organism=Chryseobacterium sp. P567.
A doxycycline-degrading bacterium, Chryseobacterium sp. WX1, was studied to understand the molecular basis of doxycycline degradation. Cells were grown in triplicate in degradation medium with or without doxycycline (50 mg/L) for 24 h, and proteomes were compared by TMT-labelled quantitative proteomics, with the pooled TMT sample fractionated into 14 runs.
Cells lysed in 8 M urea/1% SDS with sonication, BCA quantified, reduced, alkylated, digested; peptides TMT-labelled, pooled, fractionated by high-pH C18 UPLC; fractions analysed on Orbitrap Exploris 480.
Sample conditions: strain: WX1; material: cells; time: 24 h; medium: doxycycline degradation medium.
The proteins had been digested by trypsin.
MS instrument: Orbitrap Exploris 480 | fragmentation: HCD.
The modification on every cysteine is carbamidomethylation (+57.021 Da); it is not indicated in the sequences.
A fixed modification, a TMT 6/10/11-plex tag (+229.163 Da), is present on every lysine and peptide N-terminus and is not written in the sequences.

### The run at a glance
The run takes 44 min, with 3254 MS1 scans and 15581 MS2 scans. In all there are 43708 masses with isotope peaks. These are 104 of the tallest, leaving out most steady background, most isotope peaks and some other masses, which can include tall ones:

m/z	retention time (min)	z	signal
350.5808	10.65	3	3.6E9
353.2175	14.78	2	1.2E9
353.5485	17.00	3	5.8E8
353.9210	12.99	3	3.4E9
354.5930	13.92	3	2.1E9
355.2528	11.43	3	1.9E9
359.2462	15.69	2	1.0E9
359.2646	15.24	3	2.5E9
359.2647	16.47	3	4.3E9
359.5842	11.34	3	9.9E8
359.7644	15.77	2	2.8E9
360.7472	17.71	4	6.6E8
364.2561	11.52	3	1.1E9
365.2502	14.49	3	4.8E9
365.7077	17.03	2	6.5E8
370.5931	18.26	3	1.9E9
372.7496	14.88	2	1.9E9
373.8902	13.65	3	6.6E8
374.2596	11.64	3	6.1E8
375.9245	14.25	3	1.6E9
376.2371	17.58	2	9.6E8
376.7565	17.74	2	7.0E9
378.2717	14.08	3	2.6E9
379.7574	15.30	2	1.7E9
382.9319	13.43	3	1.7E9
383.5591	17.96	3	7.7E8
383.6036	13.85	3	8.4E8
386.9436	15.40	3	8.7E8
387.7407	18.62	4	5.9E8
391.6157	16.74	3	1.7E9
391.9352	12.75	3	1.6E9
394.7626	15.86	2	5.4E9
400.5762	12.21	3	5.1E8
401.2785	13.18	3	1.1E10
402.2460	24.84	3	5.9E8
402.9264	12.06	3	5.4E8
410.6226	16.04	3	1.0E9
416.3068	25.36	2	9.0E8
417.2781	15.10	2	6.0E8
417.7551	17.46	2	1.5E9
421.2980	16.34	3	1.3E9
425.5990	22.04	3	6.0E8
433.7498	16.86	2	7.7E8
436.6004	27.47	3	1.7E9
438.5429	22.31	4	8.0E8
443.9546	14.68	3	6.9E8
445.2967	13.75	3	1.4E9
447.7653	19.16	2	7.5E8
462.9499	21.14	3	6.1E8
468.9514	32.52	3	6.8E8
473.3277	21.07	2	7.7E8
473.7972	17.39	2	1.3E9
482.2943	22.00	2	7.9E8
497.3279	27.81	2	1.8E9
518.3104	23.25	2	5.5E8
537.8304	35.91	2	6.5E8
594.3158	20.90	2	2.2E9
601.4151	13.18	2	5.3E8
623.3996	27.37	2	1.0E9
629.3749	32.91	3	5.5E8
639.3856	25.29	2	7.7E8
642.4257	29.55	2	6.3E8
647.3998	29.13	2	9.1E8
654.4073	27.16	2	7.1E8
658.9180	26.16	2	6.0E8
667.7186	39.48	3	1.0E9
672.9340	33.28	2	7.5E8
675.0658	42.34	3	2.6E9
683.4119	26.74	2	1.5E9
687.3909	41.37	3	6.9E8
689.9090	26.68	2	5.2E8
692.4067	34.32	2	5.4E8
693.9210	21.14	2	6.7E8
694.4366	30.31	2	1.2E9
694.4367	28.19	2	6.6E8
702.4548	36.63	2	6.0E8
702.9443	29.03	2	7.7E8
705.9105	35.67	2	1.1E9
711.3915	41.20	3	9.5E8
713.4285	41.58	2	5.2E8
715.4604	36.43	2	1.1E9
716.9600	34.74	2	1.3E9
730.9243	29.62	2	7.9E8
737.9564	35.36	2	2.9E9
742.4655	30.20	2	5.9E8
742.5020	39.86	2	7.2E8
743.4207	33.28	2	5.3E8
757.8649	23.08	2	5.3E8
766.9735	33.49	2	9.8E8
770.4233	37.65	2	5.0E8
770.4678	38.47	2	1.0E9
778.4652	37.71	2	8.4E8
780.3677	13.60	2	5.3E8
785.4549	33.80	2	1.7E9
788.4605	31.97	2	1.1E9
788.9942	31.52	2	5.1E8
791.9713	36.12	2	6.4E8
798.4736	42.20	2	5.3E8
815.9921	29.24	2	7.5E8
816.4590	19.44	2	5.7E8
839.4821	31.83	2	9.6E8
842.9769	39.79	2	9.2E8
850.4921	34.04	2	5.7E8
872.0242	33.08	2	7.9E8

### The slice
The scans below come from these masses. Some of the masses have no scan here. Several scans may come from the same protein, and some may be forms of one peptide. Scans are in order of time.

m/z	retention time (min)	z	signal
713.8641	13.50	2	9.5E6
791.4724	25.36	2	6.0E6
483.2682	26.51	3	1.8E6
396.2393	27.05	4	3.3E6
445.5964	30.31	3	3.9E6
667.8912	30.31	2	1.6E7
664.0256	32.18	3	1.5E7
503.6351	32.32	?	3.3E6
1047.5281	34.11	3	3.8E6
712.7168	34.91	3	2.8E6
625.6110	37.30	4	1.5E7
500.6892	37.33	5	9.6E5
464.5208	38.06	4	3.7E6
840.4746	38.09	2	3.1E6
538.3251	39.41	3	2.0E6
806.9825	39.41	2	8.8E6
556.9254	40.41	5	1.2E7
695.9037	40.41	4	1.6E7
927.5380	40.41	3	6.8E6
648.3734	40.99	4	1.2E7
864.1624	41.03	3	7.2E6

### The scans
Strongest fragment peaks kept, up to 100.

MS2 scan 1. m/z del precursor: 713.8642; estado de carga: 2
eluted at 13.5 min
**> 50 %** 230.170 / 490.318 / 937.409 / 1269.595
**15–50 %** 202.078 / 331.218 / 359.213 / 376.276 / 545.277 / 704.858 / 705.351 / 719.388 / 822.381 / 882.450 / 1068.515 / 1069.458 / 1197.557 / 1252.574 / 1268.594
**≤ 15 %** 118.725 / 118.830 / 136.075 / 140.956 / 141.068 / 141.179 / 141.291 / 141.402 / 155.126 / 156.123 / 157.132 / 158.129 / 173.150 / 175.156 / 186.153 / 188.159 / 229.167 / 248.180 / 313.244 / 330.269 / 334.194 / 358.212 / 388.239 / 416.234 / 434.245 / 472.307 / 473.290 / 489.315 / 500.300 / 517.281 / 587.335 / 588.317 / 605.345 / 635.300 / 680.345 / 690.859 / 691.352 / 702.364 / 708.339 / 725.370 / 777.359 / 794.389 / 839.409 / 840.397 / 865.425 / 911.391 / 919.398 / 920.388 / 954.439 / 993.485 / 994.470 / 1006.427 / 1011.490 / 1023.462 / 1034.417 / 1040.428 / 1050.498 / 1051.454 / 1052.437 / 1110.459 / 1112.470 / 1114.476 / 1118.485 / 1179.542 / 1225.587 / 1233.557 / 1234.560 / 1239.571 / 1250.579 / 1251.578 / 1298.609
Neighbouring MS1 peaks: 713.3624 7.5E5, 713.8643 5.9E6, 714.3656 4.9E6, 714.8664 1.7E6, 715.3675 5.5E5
Best match: EGEYNDNK
How sure: high, 99%
Peak assignments:
  136.08 Imm-Y
  230.17 intact tag
  331.22 a1
  359.21 b1
  376.28 y1
  388.24 a2
  416.23 b2
  472.31 y2-H2O
  473.29 y2-NH3
  490.32 y2
  517.28 a3
  545.28 b3
  587.34 y3-H2O
  588.32 y3-NH3
  605.35 y3
  680.35 a4
  702.36 y4-NH3
  704.86 parent-H2O 2+
  705.35 parent-NH3 2+
  708.34 b4
  719.39 y4
  794.39 a5
  822.38 b5
  865.43 y5-NH3
  882.45 y5
  919.40 b6-H2O
  920.39 b6-NH3
  937.41 b6
  993.49 y6-H2O
  994.47 y6-NH3
  1011.49 y6
  1023.46 a7
  1034.42 b7-NH3
  1050.50 y7-H2O
  1051.45 b7
  1068.52 y7

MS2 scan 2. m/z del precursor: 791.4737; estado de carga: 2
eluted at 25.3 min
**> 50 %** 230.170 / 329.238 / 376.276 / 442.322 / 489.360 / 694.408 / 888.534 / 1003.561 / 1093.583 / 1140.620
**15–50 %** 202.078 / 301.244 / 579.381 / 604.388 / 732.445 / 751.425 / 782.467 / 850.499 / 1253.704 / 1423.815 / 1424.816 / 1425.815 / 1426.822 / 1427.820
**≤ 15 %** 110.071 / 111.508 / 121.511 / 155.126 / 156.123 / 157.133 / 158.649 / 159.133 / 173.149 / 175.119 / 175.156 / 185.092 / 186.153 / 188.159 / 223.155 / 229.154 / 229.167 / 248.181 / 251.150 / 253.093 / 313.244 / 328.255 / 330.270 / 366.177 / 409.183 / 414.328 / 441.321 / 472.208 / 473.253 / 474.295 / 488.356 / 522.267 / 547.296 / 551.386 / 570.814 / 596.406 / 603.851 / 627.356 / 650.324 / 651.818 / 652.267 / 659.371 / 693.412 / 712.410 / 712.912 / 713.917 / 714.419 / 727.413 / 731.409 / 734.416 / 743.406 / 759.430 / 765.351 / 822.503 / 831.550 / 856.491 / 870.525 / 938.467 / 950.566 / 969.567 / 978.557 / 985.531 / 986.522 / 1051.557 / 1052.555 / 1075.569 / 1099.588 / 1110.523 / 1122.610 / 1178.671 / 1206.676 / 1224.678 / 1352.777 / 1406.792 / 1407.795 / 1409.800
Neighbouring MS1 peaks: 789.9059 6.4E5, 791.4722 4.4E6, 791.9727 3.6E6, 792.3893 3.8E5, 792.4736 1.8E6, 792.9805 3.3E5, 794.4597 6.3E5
Best match: VLHN[+0.9840]GVQDLK
How sure: high, 99%
Peak assignments:
  110.07 Imm-H
  223.16 internal LH-CO
  230.17 intact tag
  251.15 internal LH
  253.09 internal HN[+0.9840]
  301.24 a1
  329.24 b1
  366.18 internal LHN[+0.9840]
  376.28 y1
  409.18 internal HN[+0.9840]GV
  414.33 a2
  442.32 b2
  489.36 y2
  547.30 b8 2+
  551.39 a3
  570.81 y8 2+
  579.38 b3
  604.39 y3
  627.36 y9 2+
  694.41 b4
  732.45 y4
  751.43 b5
  782.47 parent-H2O 2+
  822.50 a6
  850.50 b6
  870.53 y6-H2O
  888.53 y6
  950.57 a7
  978.56 b7
  1003.56 y7
  1075.57 b8-H2O
  1093.58 b8
  1122.61 y8-H2O
  1140.62 y8
  1178.67 a9
  1206.68 b9
  1253.70 y9

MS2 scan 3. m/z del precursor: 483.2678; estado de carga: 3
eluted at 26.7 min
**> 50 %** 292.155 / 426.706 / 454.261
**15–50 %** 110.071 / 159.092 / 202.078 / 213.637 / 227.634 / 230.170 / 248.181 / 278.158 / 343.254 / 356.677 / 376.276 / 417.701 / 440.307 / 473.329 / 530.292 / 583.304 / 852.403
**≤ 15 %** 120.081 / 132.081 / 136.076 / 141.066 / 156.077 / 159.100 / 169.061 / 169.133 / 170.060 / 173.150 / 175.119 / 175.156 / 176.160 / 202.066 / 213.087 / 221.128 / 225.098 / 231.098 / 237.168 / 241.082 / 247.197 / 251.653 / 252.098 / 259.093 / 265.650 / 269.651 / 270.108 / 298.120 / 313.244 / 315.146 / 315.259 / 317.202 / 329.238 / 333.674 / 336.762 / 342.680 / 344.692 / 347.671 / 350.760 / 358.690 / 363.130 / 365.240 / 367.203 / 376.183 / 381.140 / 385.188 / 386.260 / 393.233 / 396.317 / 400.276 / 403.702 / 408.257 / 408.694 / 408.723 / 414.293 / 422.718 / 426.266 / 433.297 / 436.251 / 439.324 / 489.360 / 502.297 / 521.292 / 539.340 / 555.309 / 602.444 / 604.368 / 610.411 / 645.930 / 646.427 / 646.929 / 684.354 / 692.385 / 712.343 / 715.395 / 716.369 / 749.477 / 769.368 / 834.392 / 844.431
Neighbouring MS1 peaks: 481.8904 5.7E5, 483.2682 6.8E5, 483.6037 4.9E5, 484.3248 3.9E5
Best match: YHWQMPK
How sure: high, 98%
Peak assignments:
  110.07 Imm-H
  136.08 Imm-Y
  159.09 Imm-W
  230.17 intact tag
  237.17 y2 2+
  265.65 b2 2+
  358.69 b3 2+
  365.24 a1
  376.28 y1
  393.23 b1
  422.72 b4 2+
  473.33 y2
  502.30 a2
  530.29 b2
  604.37 y3
  715.40 y4-NH3
  716.37 b3
  844.43 b4

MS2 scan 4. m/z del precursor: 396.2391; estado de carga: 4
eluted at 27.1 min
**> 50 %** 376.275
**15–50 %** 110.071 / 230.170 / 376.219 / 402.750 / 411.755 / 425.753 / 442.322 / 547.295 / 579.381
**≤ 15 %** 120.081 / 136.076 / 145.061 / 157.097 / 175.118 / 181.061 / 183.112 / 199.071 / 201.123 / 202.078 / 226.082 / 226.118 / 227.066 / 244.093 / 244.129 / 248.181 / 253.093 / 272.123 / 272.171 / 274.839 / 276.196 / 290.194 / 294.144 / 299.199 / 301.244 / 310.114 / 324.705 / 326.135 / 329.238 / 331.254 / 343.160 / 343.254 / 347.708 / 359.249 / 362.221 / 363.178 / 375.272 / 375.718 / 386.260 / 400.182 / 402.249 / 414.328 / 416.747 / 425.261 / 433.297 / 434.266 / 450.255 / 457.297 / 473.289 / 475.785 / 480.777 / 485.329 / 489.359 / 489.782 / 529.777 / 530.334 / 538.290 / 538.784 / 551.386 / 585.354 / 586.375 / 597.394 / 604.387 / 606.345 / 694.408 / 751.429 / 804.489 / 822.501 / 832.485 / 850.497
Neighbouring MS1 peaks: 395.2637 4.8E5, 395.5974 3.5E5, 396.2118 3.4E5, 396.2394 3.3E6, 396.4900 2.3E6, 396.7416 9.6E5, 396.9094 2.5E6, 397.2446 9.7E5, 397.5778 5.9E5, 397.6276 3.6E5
The same neutral mass as scan 2, in a different charge state, but 2 min later. Recurring here: scan 2's b3, b4, b5, b6, b8 2+, y1, y2 and y3.
Best match: VLHN[+0.9840]GVQDLK
How sure: high, 99%
Peak assignments:
  110.07 Imm-H
  157.10 internal GV
  230.17 intact tag
  244.09 internal QD
  253.09 internal HN[+0.9840]
  272.12 internal N[+0.9840]GV
  290.19 b3 2+
  301.24 a1
  310.11 internal HN[+0.9840]G
  329.24 b1
  343.16 internal VQD
  347.71 b4 2+
  359.25 y1-NH3
  376.22 b5 2+
  376.28 y1
  400.18 internal N[+0.9840]GVQ
  414.33 a2
  416.75 b6-H2O 2+
  425.75 b6 2+
  442.32 b2
  480.78 b7-H2O 2+
  489.36 y2
  489.78 b7 2+
  538.29 b8-H2O 2+
  538.78 b8-NH3 2+
  547.30 b8 2+
  551.39 a3
  579.38 b3
  586.38 y3-H2O
  604.39 y3
  694.41 b4
  751.43 b5
  822.50 a6
  832.49 b6-H2O
  850.50 b6

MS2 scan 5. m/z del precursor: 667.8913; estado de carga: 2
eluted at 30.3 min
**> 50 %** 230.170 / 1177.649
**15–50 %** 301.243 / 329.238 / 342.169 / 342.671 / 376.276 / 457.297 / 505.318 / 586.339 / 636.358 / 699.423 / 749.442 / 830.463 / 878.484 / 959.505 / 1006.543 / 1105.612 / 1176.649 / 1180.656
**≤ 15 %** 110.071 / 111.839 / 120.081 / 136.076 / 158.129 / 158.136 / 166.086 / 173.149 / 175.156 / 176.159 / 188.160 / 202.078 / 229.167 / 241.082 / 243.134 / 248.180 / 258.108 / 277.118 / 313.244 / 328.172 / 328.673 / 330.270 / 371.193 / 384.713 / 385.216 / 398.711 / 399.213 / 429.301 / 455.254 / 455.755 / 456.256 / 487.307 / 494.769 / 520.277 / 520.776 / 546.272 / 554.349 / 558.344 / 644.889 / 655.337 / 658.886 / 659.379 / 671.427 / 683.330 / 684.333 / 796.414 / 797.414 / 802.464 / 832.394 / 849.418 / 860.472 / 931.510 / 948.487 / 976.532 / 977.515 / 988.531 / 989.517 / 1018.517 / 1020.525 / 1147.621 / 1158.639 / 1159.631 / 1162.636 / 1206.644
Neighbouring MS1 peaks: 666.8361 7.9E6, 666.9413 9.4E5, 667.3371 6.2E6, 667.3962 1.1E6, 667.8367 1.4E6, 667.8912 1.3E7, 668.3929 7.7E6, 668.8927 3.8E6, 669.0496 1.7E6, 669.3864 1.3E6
Best match: VQELMEK
How sure: high, 99%
Peak assignments:
  230.17 intact tag
  243.13 internal EL
  258.11 internal QE
  301.24 a1
  329.24 b1
  371.19 internal QEL
  376.28 y1
  429.30 a2
  457.30 b2
  487.31 y2-H2O
  494.77 y6-H2O 2+
  505.32 y2
  558.34 a3
  586.34 b3
  636.36 y3
  658.89 parent-H2O 2+
  659.38 parent-NH3 2+
  671.43 a4
  699.42 b4
  749.44 y4
  802.46 a5
  830.46 b5
  860.47 y5-H2O
  878.48 y5
  931.51 a6
  959.51 b6
  988.53 y6-H2O
  989.52 y6-NH3
  1006.54 y6

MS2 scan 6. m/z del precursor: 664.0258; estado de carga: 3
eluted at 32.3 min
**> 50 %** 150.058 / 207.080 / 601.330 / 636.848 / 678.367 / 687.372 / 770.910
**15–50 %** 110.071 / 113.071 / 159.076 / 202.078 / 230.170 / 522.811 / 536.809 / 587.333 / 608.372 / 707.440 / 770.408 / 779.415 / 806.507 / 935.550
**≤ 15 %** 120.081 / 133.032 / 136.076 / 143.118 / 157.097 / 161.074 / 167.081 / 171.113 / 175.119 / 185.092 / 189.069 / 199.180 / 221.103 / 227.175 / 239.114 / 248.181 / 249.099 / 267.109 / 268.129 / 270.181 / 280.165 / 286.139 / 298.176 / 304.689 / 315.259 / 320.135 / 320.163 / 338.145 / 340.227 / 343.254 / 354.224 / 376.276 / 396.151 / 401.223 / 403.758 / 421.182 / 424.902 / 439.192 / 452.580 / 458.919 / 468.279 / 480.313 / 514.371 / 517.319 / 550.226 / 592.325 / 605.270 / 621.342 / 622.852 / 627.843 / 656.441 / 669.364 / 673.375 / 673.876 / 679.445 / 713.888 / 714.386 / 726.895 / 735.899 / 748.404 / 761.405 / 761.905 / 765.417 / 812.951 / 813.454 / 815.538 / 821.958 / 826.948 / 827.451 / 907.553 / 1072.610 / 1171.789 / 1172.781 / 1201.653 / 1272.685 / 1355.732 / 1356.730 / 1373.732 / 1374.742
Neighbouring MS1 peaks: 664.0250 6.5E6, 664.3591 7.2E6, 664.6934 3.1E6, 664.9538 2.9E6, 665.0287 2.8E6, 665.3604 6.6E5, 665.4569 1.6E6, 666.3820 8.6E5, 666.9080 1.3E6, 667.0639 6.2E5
Best match: LHQVVEHEATPSILGM
How sure: high, 99%
Peak assignments:
  110.07 Imm-H
  143.12 internal LG-CO
  150.06 y1
  157.10 internal PS-CO
  167.08 internal PS-H2O
  171.11 internal LG
  185.09 internal PS
  189.07 y2-H2O
  199.18 internal IL-CO
  207.08 y2
  227.18 internal IL
  230.17 intact tag
  239.11 internal EH-CO
  249.10 internal EH-H2O
  267.11 internal EH
  268.13 internal TPS-H2O
  280.17 internal PSI-H2O
  286.14 internal TPS
  298.18 internal PSI
  304.69 b3 2+
  315.26 a1
  320.14 internal HEA-H2O
  320.16 y3
  338.15 internal HEA
  343.25 b1
  354.22 b4 2+
  396.15 internal EHE
  403.76 b5 2+
  439.19 internal HEAT
  468.28 b6 2+
  480.31 b2
  536.81 b7 2+
  592.33 b8-H2O 2+
  601.33 b8 2+
  608.37 b3
  627.84 b9-H2O 2+
  636.85 b9 2+
  678.37 b10-H2O 2+
  679.45 a4
  687.37 b10 2+
  707.44 b4
  726.90 b11-H2O 2+
  735.90 b11 2+
  770.41 b12-H2O 2+
  770.91 b12-H2O 2+ M+1
  779.42 b12 2+
  806.51 b5
  826.95 b13-H2O 2+
  827.45 b13-NH3 2+
  907.55 a6
  935.55 b6
  1072.61 b7
  1201.65 b8
  1272.69 b9
  1355.73 b10-H2O
  1356.73 b10-H2O M+1
  1373.73 b10
  1374.74 b10 M+1

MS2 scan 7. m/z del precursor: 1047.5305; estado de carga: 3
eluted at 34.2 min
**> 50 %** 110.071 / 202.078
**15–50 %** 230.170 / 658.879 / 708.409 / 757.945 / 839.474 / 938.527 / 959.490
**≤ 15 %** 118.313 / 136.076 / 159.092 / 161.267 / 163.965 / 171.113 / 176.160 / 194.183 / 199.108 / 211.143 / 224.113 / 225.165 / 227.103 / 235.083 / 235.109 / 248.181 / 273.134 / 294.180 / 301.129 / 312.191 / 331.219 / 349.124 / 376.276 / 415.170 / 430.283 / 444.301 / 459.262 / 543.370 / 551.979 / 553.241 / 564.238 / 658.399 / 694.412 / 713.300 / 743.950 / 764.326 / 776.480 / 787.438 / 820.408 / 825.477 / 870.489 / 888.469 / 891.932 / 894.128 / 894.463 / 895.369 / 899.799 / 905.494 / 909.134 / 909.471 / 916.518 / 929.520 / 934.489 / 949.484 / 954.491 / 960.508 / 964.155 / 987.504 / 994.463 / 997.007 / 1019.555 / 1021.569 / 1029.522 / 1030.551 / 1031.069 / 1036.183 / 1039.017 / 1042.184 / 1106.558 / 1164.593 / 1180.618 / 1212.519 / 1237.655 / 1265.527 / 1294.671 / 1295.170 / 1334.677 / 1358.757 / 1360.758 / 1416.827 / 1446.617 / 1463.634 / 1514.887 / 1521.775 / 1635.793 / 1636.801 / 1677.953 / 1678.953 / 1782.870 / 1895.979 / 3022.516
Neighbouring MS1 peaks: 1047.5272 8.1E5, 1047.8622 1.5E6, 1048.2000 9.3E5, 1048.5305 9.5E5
Best match: TIVDEGDKVVYPTPSWNNNHYAY
How sure: high, 99%
Peak assignments:
  110.07 Imm-H
  136.08 Imm-Y
  159.09 Imm-W
  171.11 internal PT-CO
  199.11 internal PT
  230.17 intact tag
  235.11 y2-H2O
  273.13 internal WN-CO
  301.13 internal WN
  331.22 b1
  415.17 internal WNN
  444.30 b2
  459.26 internal VVYP
  543.37 b3
  553.24 y4
  658.40 b4
  658.88 b8 2+
  708.41 b9 2+
  713.30 internal PSWNNN
  757.95 b10 2+
  787.44 b5
  839.47 b11 2+
  895.37 y7
  929.52 b13-H2O 2+
  938.53 b13 2+
  959.49 b7
  1021.57 b15-H2O 2+
  1180.62 b17 2+
  1237.66 b18 2+
  1265.53 y10
  1294.67 b19 2+
  1295.17 b19 2+ M+1
  1446.62 y12-NH3
  1463.63 y12
  1514.89 b10
  1677.95 b11
  1678.95 b11 M+1

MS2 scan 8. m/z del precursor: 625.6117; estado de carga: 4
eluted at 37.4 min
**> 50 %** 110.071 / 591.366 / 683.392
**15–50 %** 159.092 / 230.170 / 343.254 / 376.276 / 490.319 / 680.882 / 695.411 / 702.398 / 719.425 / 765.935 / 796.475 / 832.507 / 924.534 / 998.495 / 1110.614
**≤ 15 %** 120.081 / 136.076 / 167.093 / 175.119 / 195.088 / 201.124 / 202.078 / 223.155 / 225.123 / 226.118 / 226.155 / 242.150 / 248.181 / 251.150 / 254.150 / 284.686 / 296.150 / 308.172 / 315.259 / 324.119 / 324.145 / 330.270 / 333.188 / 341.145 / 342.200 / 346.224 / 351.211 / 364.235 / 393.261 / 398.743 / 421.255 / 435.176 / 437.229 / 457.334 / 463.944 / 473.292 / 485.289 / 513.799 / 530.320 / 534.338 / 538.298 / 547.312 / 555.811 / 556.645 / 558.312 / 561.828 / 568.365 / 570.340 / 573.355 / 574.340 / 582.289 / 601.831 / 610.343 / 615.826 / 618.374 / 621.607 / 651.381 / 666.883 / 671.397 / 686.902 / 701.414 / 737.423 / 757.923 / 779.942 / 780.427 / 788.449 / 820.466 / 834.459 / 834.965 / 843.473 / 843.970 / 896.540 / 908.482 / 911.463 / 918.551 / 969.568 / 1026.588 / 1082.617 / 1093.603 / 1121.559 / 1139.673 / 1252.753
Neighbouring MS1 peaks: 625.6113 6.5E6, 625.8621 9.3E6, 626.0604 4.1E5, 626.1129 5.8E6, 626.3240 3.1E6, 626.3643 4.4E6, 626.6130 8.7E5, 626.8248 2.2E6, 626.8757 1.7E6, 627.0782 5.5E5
Best match: LPQDIQWHLIGHLQTNK
How sure: high, 99%
Peak assignments:
  110.07 Imm-H
  159.09 Imm-W
  167.09 internal GH-CO
  195.09 internal GH
  223.16 internal HL-CO
  226.12 internal PQ
  230.17 intact tag
  242.15 internal IQ
  251.15 internal HL
  296.15 internal WH-CO
  308.17 internal IGH
  315.26 a1
  324.15 internal WH
  341.15 internal PQD
  343.25 b1
  351.21 y4-H2O 2+
  364.24 internal HLI
  376.28 y1
  421.26 internal HLIG
  437.23 internal WHL
  463.94 y10 3+
  473.29 y2-NH3
  485.29 y6 2+
  490.32 y2
  513.80 y7 2+
  556.65 b12 3+
  561.83 y8-NH3 2+
  568.37 b3
  570.34 y8 2+
  573.36 y3-H2O
  574.34 y3-NH3
  582.29 internal PQDIQ
  591.37 y3
  615.83 b8-NH3 2+
  618.37 y9-NH3 2+
  680.88 b9 2+
  683.39 b4
  686.90 y10-NH3 2+
  695.41 y10 2+
  701.41 y4-H2O
  702.40 y4-NH3
  719.43 y4
  737.42 b10 2+
  765.94 b11 2+
  779.94 y11-NH3 2+
  788.45 y11 2+
  796.48 b5
  832.51 y5
  834.46 b12 2+
  834.97 b12 2+ M+1
  843.47 y12-H2O 2+
  843.97 y12-NH3 2+
  896.54 a6
  924.53 b6
  969.57 y6
  1026.59 y7
  1082.62 a7
  1110.61 b7
  1139.67 y8
  1252.75 y9

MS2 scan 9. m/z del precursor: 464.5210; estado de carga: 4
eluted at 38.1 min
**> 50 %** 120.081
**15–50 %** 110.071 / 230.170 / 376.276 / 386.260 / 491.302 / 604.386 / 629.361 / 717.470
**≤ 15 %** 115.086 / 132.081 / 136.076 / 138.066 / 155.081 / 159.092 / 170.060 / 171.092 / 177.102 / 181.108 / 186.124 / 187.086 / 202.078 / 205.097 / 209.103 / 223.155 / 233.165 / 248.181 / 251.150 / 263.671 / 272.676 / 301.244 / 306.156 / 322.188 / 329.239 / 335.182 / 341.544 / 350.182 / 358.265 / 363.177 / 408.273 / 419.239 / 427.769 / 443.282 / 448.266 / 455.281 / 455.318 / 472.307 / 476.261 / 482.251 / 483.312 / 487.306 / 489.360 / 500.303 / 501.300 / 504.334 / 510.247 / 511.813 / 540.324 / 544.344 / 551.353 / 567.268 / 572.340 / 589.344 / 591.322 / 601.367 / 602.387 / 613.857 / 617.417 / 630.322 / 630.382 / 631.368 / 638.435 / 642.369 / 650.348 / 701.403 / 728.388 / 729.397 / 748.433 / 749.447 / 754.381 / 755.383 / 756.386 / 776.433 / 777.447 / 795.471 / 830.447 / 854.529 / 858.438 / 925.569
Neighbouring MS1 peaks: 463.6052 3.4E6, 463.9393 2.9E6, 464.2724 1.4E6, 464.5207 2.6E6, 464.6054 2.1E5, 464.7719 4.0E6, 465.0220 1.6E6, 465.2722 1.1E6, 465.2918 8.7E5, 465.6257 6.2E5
Best match: VGWGFGPAHILDK
How sure: medium, 65%
Lower-ranked matches: VGWGFGPAHIIDK, very low, 35%
The I/L forms fit the peaks equally well.
Peak assignments for the leading candidate:
  110.07 Imm-H
  120.08 Imm-F
  155.08 internal GP
  159.09 Imm-W
  177.10 internal GF-CO
  181.11 internal AH-CO
  205.10 internal GF
  209.10 internal AH
  223.16 internal HI-CO
  230.17 intact tag
  251.15 internal HI
  301.24 a1
  306.16 internal PAH
  322.19 internal AHI
  329.24 b1
  341.54 y7 3+
  358.27 a2
  363.18 internal GPAH
  376.28 y1
  386.26 b2
  419.24 internal PAHI
  427.77 y5 2+
  491.30 y2
  511.81 y7 2+
  540.32 y8 2+
  544.34 a3
  572.34 b3
  601.37 a4
  604.39 y3
  613.86 y9 2+
  629.36 b4
  642.37 y10 2+
  717.47 y4
  748.43 a5
  776.43 b5
  854.53 y5
  925.57 y6

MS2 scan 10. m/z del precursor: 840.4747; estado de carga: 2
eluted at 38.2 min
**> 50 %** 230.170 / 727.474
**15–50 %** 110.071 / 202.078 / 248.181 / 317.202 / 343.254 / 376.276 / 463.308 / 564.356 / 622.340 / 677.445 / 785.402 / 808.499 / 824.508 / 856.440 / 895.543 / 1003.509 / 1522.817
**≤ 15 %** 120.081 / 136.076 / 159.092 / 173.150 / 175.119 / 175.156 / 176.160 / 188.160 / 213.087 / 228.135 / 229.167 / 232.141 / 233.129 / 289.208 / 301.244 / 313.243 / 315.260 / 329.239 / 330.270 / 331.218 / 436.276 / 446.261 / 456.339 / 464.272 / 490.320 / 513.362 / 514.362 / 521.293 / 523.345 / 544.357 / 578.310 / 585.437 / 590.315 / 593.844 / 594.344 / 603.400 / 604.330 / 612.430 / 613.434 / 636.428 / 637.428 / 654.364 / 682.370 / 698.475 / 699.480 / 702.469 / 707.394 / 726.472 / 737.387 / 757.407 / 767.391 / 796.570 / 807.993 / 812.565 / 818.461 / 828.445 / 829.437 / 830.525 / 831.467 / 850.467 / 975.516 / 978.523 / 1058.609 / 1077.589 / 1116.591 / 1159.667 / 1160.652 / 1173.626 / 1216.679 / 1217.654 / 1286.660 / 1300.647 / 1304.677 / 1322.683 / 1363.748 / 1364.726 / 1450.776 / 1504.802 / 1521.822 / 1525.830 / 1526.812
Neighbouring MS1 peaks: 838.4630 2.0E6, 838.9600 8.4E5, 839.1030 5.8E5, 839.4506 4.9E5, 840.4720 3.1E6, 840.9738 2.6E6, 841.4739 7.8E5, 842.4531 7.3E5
Best match: SFGTYAFLTSK
How sure: high, 99%
Peak assignments:
  120.08 Imm-F
  136.08 Imm-Y
  230.17 intact tag
  289.21 a1
  317.20 b1
  376.28 y1
  436.28 a2
  446.26 b2-H2O
  463.31 y2
  464.27 b2
  521.29 b3
  564.36 y3
  594.34 a4
  604.33 b4-H2O
  622.34 b4
  677.45 y4
  682.37 y10 2+
  757.41 a5
  767.39 b5-H2O
  785.40 b5
  824.51 y5
  828.45 a6
  831.47 parent-H2O 2+
  856.44 b6
  895.54 y6
  975.52 a7
  1003.51 b7
  1058.61 y7
  1116.59 b8
  1159.67 y8
  1216.68 y9
  1286.66 b10-H2O
  1304.68 b10
  1363.75 y10

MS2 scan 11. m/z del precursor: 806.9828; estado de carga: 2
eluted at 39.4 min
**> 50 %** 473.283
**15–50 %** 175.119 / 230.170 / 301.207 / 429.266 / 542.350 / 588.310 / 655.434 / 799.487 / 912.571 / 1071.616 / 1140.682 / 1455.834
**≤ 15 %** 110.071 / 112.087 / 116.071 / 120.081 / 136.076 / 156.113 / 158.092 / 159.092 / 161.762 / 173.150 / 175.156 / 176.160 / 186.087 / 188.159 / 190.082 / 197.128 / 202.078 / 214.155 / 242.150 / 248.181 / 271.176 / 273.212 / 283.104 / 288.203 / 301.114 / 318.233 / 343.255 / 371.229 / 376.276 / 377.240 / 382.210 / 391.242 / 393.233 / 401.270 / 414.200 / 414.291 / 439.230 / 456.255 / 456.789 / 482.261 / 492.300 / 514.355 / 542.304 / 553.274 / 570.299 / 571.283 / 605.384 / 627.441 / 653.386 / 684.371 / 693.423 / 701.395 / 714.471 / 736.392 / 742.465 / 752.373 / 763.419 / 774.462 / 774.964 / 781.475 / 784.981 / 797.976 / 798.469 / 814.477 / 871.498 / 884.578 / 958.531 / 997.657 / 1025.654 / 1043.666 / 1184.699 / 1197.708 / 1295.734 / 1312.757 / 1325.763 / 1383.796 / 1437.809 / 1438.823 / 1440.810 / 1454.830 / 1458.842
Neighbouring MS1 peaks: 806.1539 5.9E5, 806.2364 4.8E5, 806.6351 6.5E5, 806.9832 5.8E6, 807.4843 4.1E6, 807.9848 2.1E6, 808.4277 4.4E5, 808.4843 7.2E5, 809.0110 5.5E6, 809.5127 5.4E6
Best match: AQILSGLLN[+0.9840]GQIR
How sure: fairly high, 90%
Lower-ranked matches: AQIISGLLN[+0.9840]GQIR, very low, 10%
The I/L forms fit the peaks equally well.
Peak assignments for the leading candidate:
  112.09 Imm-R-NH3
  158.09 y1-NH3
  175.12 y1
  186.09 internal GQ
  214.16 internal QI-CO
  230.17 intact tag
  242.15 internal QI
  271.18 y2-NH3
  273.21 a1
  288.20 y2
  301.11 internal N[+0.9840]GQ
  301.21 b1
  371.23 internal ILSG
  401.27 a2
  414.20 internal LN[+0.9840]GQ
  429.27 b2
  456.26 y4-NH3
  473.28 y4
  514.36 a3
  542.35 b3
  571.28 y5-NH3
  588.31 y5
  627.44 a4
  655.43 b4
  684.37 y6-NH3
  701.40 y6
  714.47 a5
  742.47 b5
  781.48 b6-H2O
  797.98 parent-H2O 2+
  798.47 parent-NH3 2+
  799.49 b6
  814.48 y7
  871.50 y8
  884.58 a7
  912.57 b7
  958.53 y9
  997.66 a8
  1025.65 b8
  1071.62 y10
  1140.68 b9
  1184.70 y11
  1197.71 b10
  1295.73 y12-NH3
  1312.76 y12
  1325.76 b11

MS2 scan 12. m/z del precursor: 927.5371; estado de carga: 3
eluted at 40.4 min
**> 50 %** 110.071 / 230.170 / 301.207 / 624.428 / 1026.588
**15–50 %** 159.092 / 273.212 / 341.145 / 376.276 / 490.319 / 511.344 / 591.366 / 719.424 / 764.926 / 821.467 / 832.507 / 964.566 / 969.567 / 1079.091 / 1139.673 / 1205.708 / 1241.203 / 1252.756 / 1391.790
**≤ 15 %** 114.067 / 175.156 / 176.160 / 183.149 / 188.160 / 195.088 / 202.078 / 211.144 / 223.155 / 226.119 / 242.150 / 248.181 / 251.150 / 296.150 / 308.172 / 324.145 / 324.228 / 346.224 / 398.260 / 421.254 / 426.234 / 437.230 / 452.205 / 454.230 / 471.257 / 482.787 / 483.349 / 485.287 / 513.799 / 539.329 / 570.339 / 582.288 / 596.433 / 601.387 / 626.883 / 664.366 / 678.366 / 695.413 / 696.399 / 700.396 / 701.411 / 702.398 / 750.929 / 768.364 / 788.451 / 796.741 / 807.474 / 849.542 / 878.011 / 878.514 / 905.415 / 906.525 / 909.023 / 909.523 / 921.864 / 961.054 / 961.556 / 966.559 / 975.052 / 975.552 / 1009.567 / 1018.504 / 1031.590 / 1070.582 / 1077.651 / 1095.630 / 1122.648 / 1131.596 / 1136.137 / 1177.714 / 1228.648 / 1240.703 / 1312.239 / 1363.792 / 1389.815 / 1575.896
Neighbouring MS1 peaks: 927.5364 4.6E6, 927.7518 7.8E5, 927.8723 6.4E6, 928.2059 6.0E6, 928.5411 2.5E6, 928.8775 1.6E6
Relative to scan 8, this peptide measures about 281.17 Da heavier. Recurring here: scan 8's y6 2+, y7, y7 2+, y8, y8 2+, y9, y10 2+ and y11 2+. Moved by the same mass: scan 8's b1 to 624.43 (b4 here), b3 to 849.54 (b6 here), b4 to 964.57 (b7 here), b5 to 1077.65 (b8 here), b6 to 1205.71 (b9 here).
Best match: APLLPQDIQWHLIGHLQTNK
How sure: high, 99%
Peak assignments:
  110.07 Imm-H
  159.09 Imm-W
  183.15 internal PL-CO
  195.09 internal GH
  211.14 internal PL
  223.16 internal HL-CO
  226.12 internal PQ
  230.17 intact tag
  242.15 internal IQ
  251.15 internal HL
  273.21 a1
  296.15 internal WH-CO
  301.21 b1
  308.17 internal IGH
  324.15 internal WH
  324.23 internal PLL
  341.15 internal PQD
  376.28 y1
  398.26 b2
  421.25 internal HLIG
  437.23 internal WHL
  452.21 internal QWH
  454.23 internal LPQD
  483.35 a3
  485.29 y6 2+
  490.32 y2
  511.34 b3
  513.80 y7 2+
  570.34 y8 2+
  582.29 internal PQDIQ
  591.37 y3
  596.43 a4
  624.43 b4
  626.88 y9 2+
  664.37 internal PLLPQD
  695.41 y10 2+
  701.41 y4-H2O
  702.40 y4-NH3
  719.42 y4
  764.93 b11 2+
  768.36 internal PQDIQW
  788.45 y11 2+
  821.47 b12 2+
  832.51 y5
  849.54 b6
  878.01 b13 2+
  878.51 b13 2+ M+1
  906.53 b14 2+
  909.02 y13 2+
  909.52 y13 2+ M+1
  921.86 parent-NH3 3+
  964.57 b7
  969.57 y6
  975.05 b15 2+
  975.55 b15 2+ M+1
  1009.57 y7-NH3
  1026.59 y7
  1031.59 b16 2+
  1070.58 y16-NH3 2+
  1077.65 b8
  1079.09 y16 2+
  1095.63 b17 2+
  1122.65 y8-NH3
  1139.67 y8
  1177.71 a9
  1205.71 b9
  1240.70 y19 2+
  1241.20 y19 2+ M+1
  1252.76 y9
  1363.79 a10
  1389.82 y10
  1391.79 b10
  1575.90 y11

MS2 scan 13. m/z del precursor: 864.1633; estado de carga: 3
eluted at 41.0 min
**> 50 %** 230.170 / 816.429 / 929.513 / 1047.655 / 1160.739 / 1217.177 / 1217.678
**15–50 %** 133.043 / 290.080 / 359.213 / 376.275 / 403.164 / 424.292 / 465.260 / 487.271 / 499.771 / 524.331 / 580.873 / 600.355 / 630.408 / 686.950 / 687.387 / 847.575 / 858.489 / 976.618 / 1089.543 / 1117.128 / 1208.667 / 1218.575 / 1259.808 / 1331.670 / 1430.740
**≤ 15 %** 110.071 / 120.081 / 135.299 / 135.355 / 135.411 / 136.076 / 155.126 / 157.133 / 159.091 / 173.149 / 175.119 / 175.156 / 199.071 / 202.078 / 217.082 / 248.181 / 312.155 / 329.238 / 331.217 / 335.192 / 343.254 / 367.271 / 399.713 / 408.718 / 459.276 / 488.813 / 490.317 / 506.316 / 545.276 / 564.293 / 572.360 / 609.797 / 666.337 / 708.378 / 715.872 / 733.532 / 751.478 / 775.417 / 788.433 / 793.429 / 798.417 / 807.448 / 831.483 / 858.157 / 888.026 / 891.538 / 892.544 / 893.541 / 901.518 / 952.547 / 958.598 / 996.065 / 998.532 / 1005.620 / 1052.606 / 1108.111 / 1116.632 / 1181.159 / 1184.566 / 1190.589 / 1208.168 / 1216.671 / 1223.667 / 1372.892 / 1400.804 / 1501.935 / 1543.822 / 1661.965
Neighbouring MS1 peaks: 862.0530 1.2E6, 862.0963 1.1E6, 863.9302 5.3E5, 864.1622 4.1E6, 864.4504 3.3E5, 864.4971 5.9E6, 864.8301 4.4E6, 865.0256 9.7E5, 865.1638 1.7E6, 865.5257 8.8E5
Best match: EQLSEICELVIAENKK
How sure: high, 99%
Peak assignments:
  133.04 Imm-C(cam)
  199.07 internal SE-H2O
  217.08 internal SE
  230.17 intact tag
  290.08 internal CE
  331.22 a1
  359.21 b1
  367.27 y2 2+
  376.28 y1
  403.16 internal EIC
  424.29 y3 2+
  459.28 a2
  487.27 b2
  488.81 y4 2+
  524.33 y5 2+
  572.36 a3
  580.87 y6 2+
  600.36 b3
  630.41 y7 2+
  686.95 y8 2+
  687.39 b4
  733.53 y2
  788.43 a5
  798.42 b5-H2O
  816.43 b5
  831.48 y10 2+
  847.58 y3
  858.16 parent-H2O 3+
  858.49 parent-NH3 3+
  888.03 y11 2+
  901.52 a6
  929.51 b6
  952.55 y12 2+
  976.62 y4
  996.07 y13 2+
  1047.66 y5
  1052.61 y14 2+
  1089.54 b7
  1108.11 b15 2+
  1116.63 y15 2+
  1117.13 y15 2+ M+1
  1160.74 y6
  1190.59 a8
  1218.58 b8
  1259.81 y7
  1331.67 b9
  1372.89 y8
  1430.74 b10
  1501.94 y9
  1543.82 b11
  1661.97 y10

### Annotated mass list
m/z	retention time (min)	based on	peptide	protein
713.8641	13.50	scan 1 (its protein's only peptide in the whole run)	EGEYNDNK	Peptidase M16 (A0A0N0IU63) (rests on one peptide)
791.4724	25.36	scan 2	VLHN[+0.9840]GVQDLK	Aminotransferase class I/II-fold pyridoxal phosphate-dependent enzyme (A0A411DN26)
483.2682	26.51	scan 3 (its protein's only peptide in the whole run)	YHWQMPK	Trimeric intracellular cation channel family protein (A0A1Z3W7Y7) (rests on one peptide)
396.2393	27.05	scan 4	VLHN[+0.9840]GVQDLK	Aminotransferase class I/II-fold pyridoxal phosphate-dependent enzyme (A0A411DN26)
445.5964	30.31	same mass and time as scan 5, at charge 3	VQELMEK	Pyridoxal phosphate homeostasis protein (A0A411DT85)
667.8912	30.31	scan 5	VQELMEK	Pyridoxal phosphate homeostasis protein (A0A411DT85)
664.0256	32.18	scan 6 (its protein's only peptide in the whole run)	LHQVVEHEATPSILGM	rpmD (rests on one peptide)
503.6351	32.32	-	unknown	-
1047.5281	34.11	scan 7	TIVDEGDKVVYPTPSWNNNHYAY	Aminotransferase class I/II-fold pyridoxal phosphate-dependent enzyme (A0A411DN26)
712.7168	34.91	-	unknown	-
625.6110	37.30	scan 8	LPQDIQWHLIGHLQTNK	Pyridoxal phosphate homeostasis protein (A0A411DT85)
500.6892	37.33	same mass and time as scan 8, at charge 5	LPQDIQWHLIGHLQTNK	Pyridoxal phosphate homeostasis protein (A0A411DT85)
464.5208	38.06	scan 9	VGWGFGPAHILDK (I or L uncertain)	Aminotransferase class I/II-fold pyridoxal phosphate-dependent enzyme (A0A411DN26)
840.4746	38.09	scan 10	SFGTYAFLTSK	Carboxypeptidase-like regulatory domain-containing protein (A0A411DQE6)
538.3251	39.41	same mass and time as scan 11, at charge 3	AQILSGLLN[+0.9840]GQIR	Carboxypeptidase-like regulatory domain-containing protein (A0A411DQE6)
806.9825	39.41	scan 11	AQILSGLLN[+0.9840]GQIR	Carboxypeptidase-like regulatory domain-containing protein (A0A411DQE6)
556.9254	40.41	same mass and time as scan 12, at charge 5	APLLPQDIQWHLIGHLQTNK	Pyridoxal phosphate homeostasis protein (A0A411DT85)
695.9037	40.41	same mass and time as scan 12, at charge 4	APLLPQDIQWHLIGHLQTNK	Pyridoxal phosphate homeostasis protein (A0A411DT85)
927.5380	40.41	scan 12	APLLPQDIQWHLIGHLQTNK	Pyridoxal phosphate homeostasis protein (A0A411DT85)
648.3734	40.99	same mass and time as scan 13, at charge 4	EQLSEICELVIAENKK	Aminotransferase class I/II-fold pyridoxal phosphate-dependent enzyme (A0A411DN26)
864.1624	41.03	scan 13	EQLSEICELVIAENKK	Aminotransferase class I/II-fold pyridoxal phosphate-dependent enzyme (A0A411DN26)

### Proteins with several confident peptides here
- Scans 2, 4, 7, 9 and 13: 4 peptides of Aminotransferase class I/II-fold pyridoxal phosphate-dependent enzyme (EU348_11375, A0A411DN26, Chryseobacterium indologenes). These scans cover residues 112-134, 184-199, 255-267 and 314-323 of its 417 residues.
- Scans 5, 8 and 12: 3 peptides of Pyridoxal phosphate homeostasis protein (EU348_21550, A0A411DT85, Chryseobacterium indologenes). These scans cover residues 48-74 of its 219 residues.
- Scans 10 and 11: 2 peptides of Carboxypeptidase-like regulatory domain-containing protein (EU348_16000, A0A411DQE6, Chryseobacterium indologenes). These scans cover residues 345-355 and 417-429 of its 799 residues.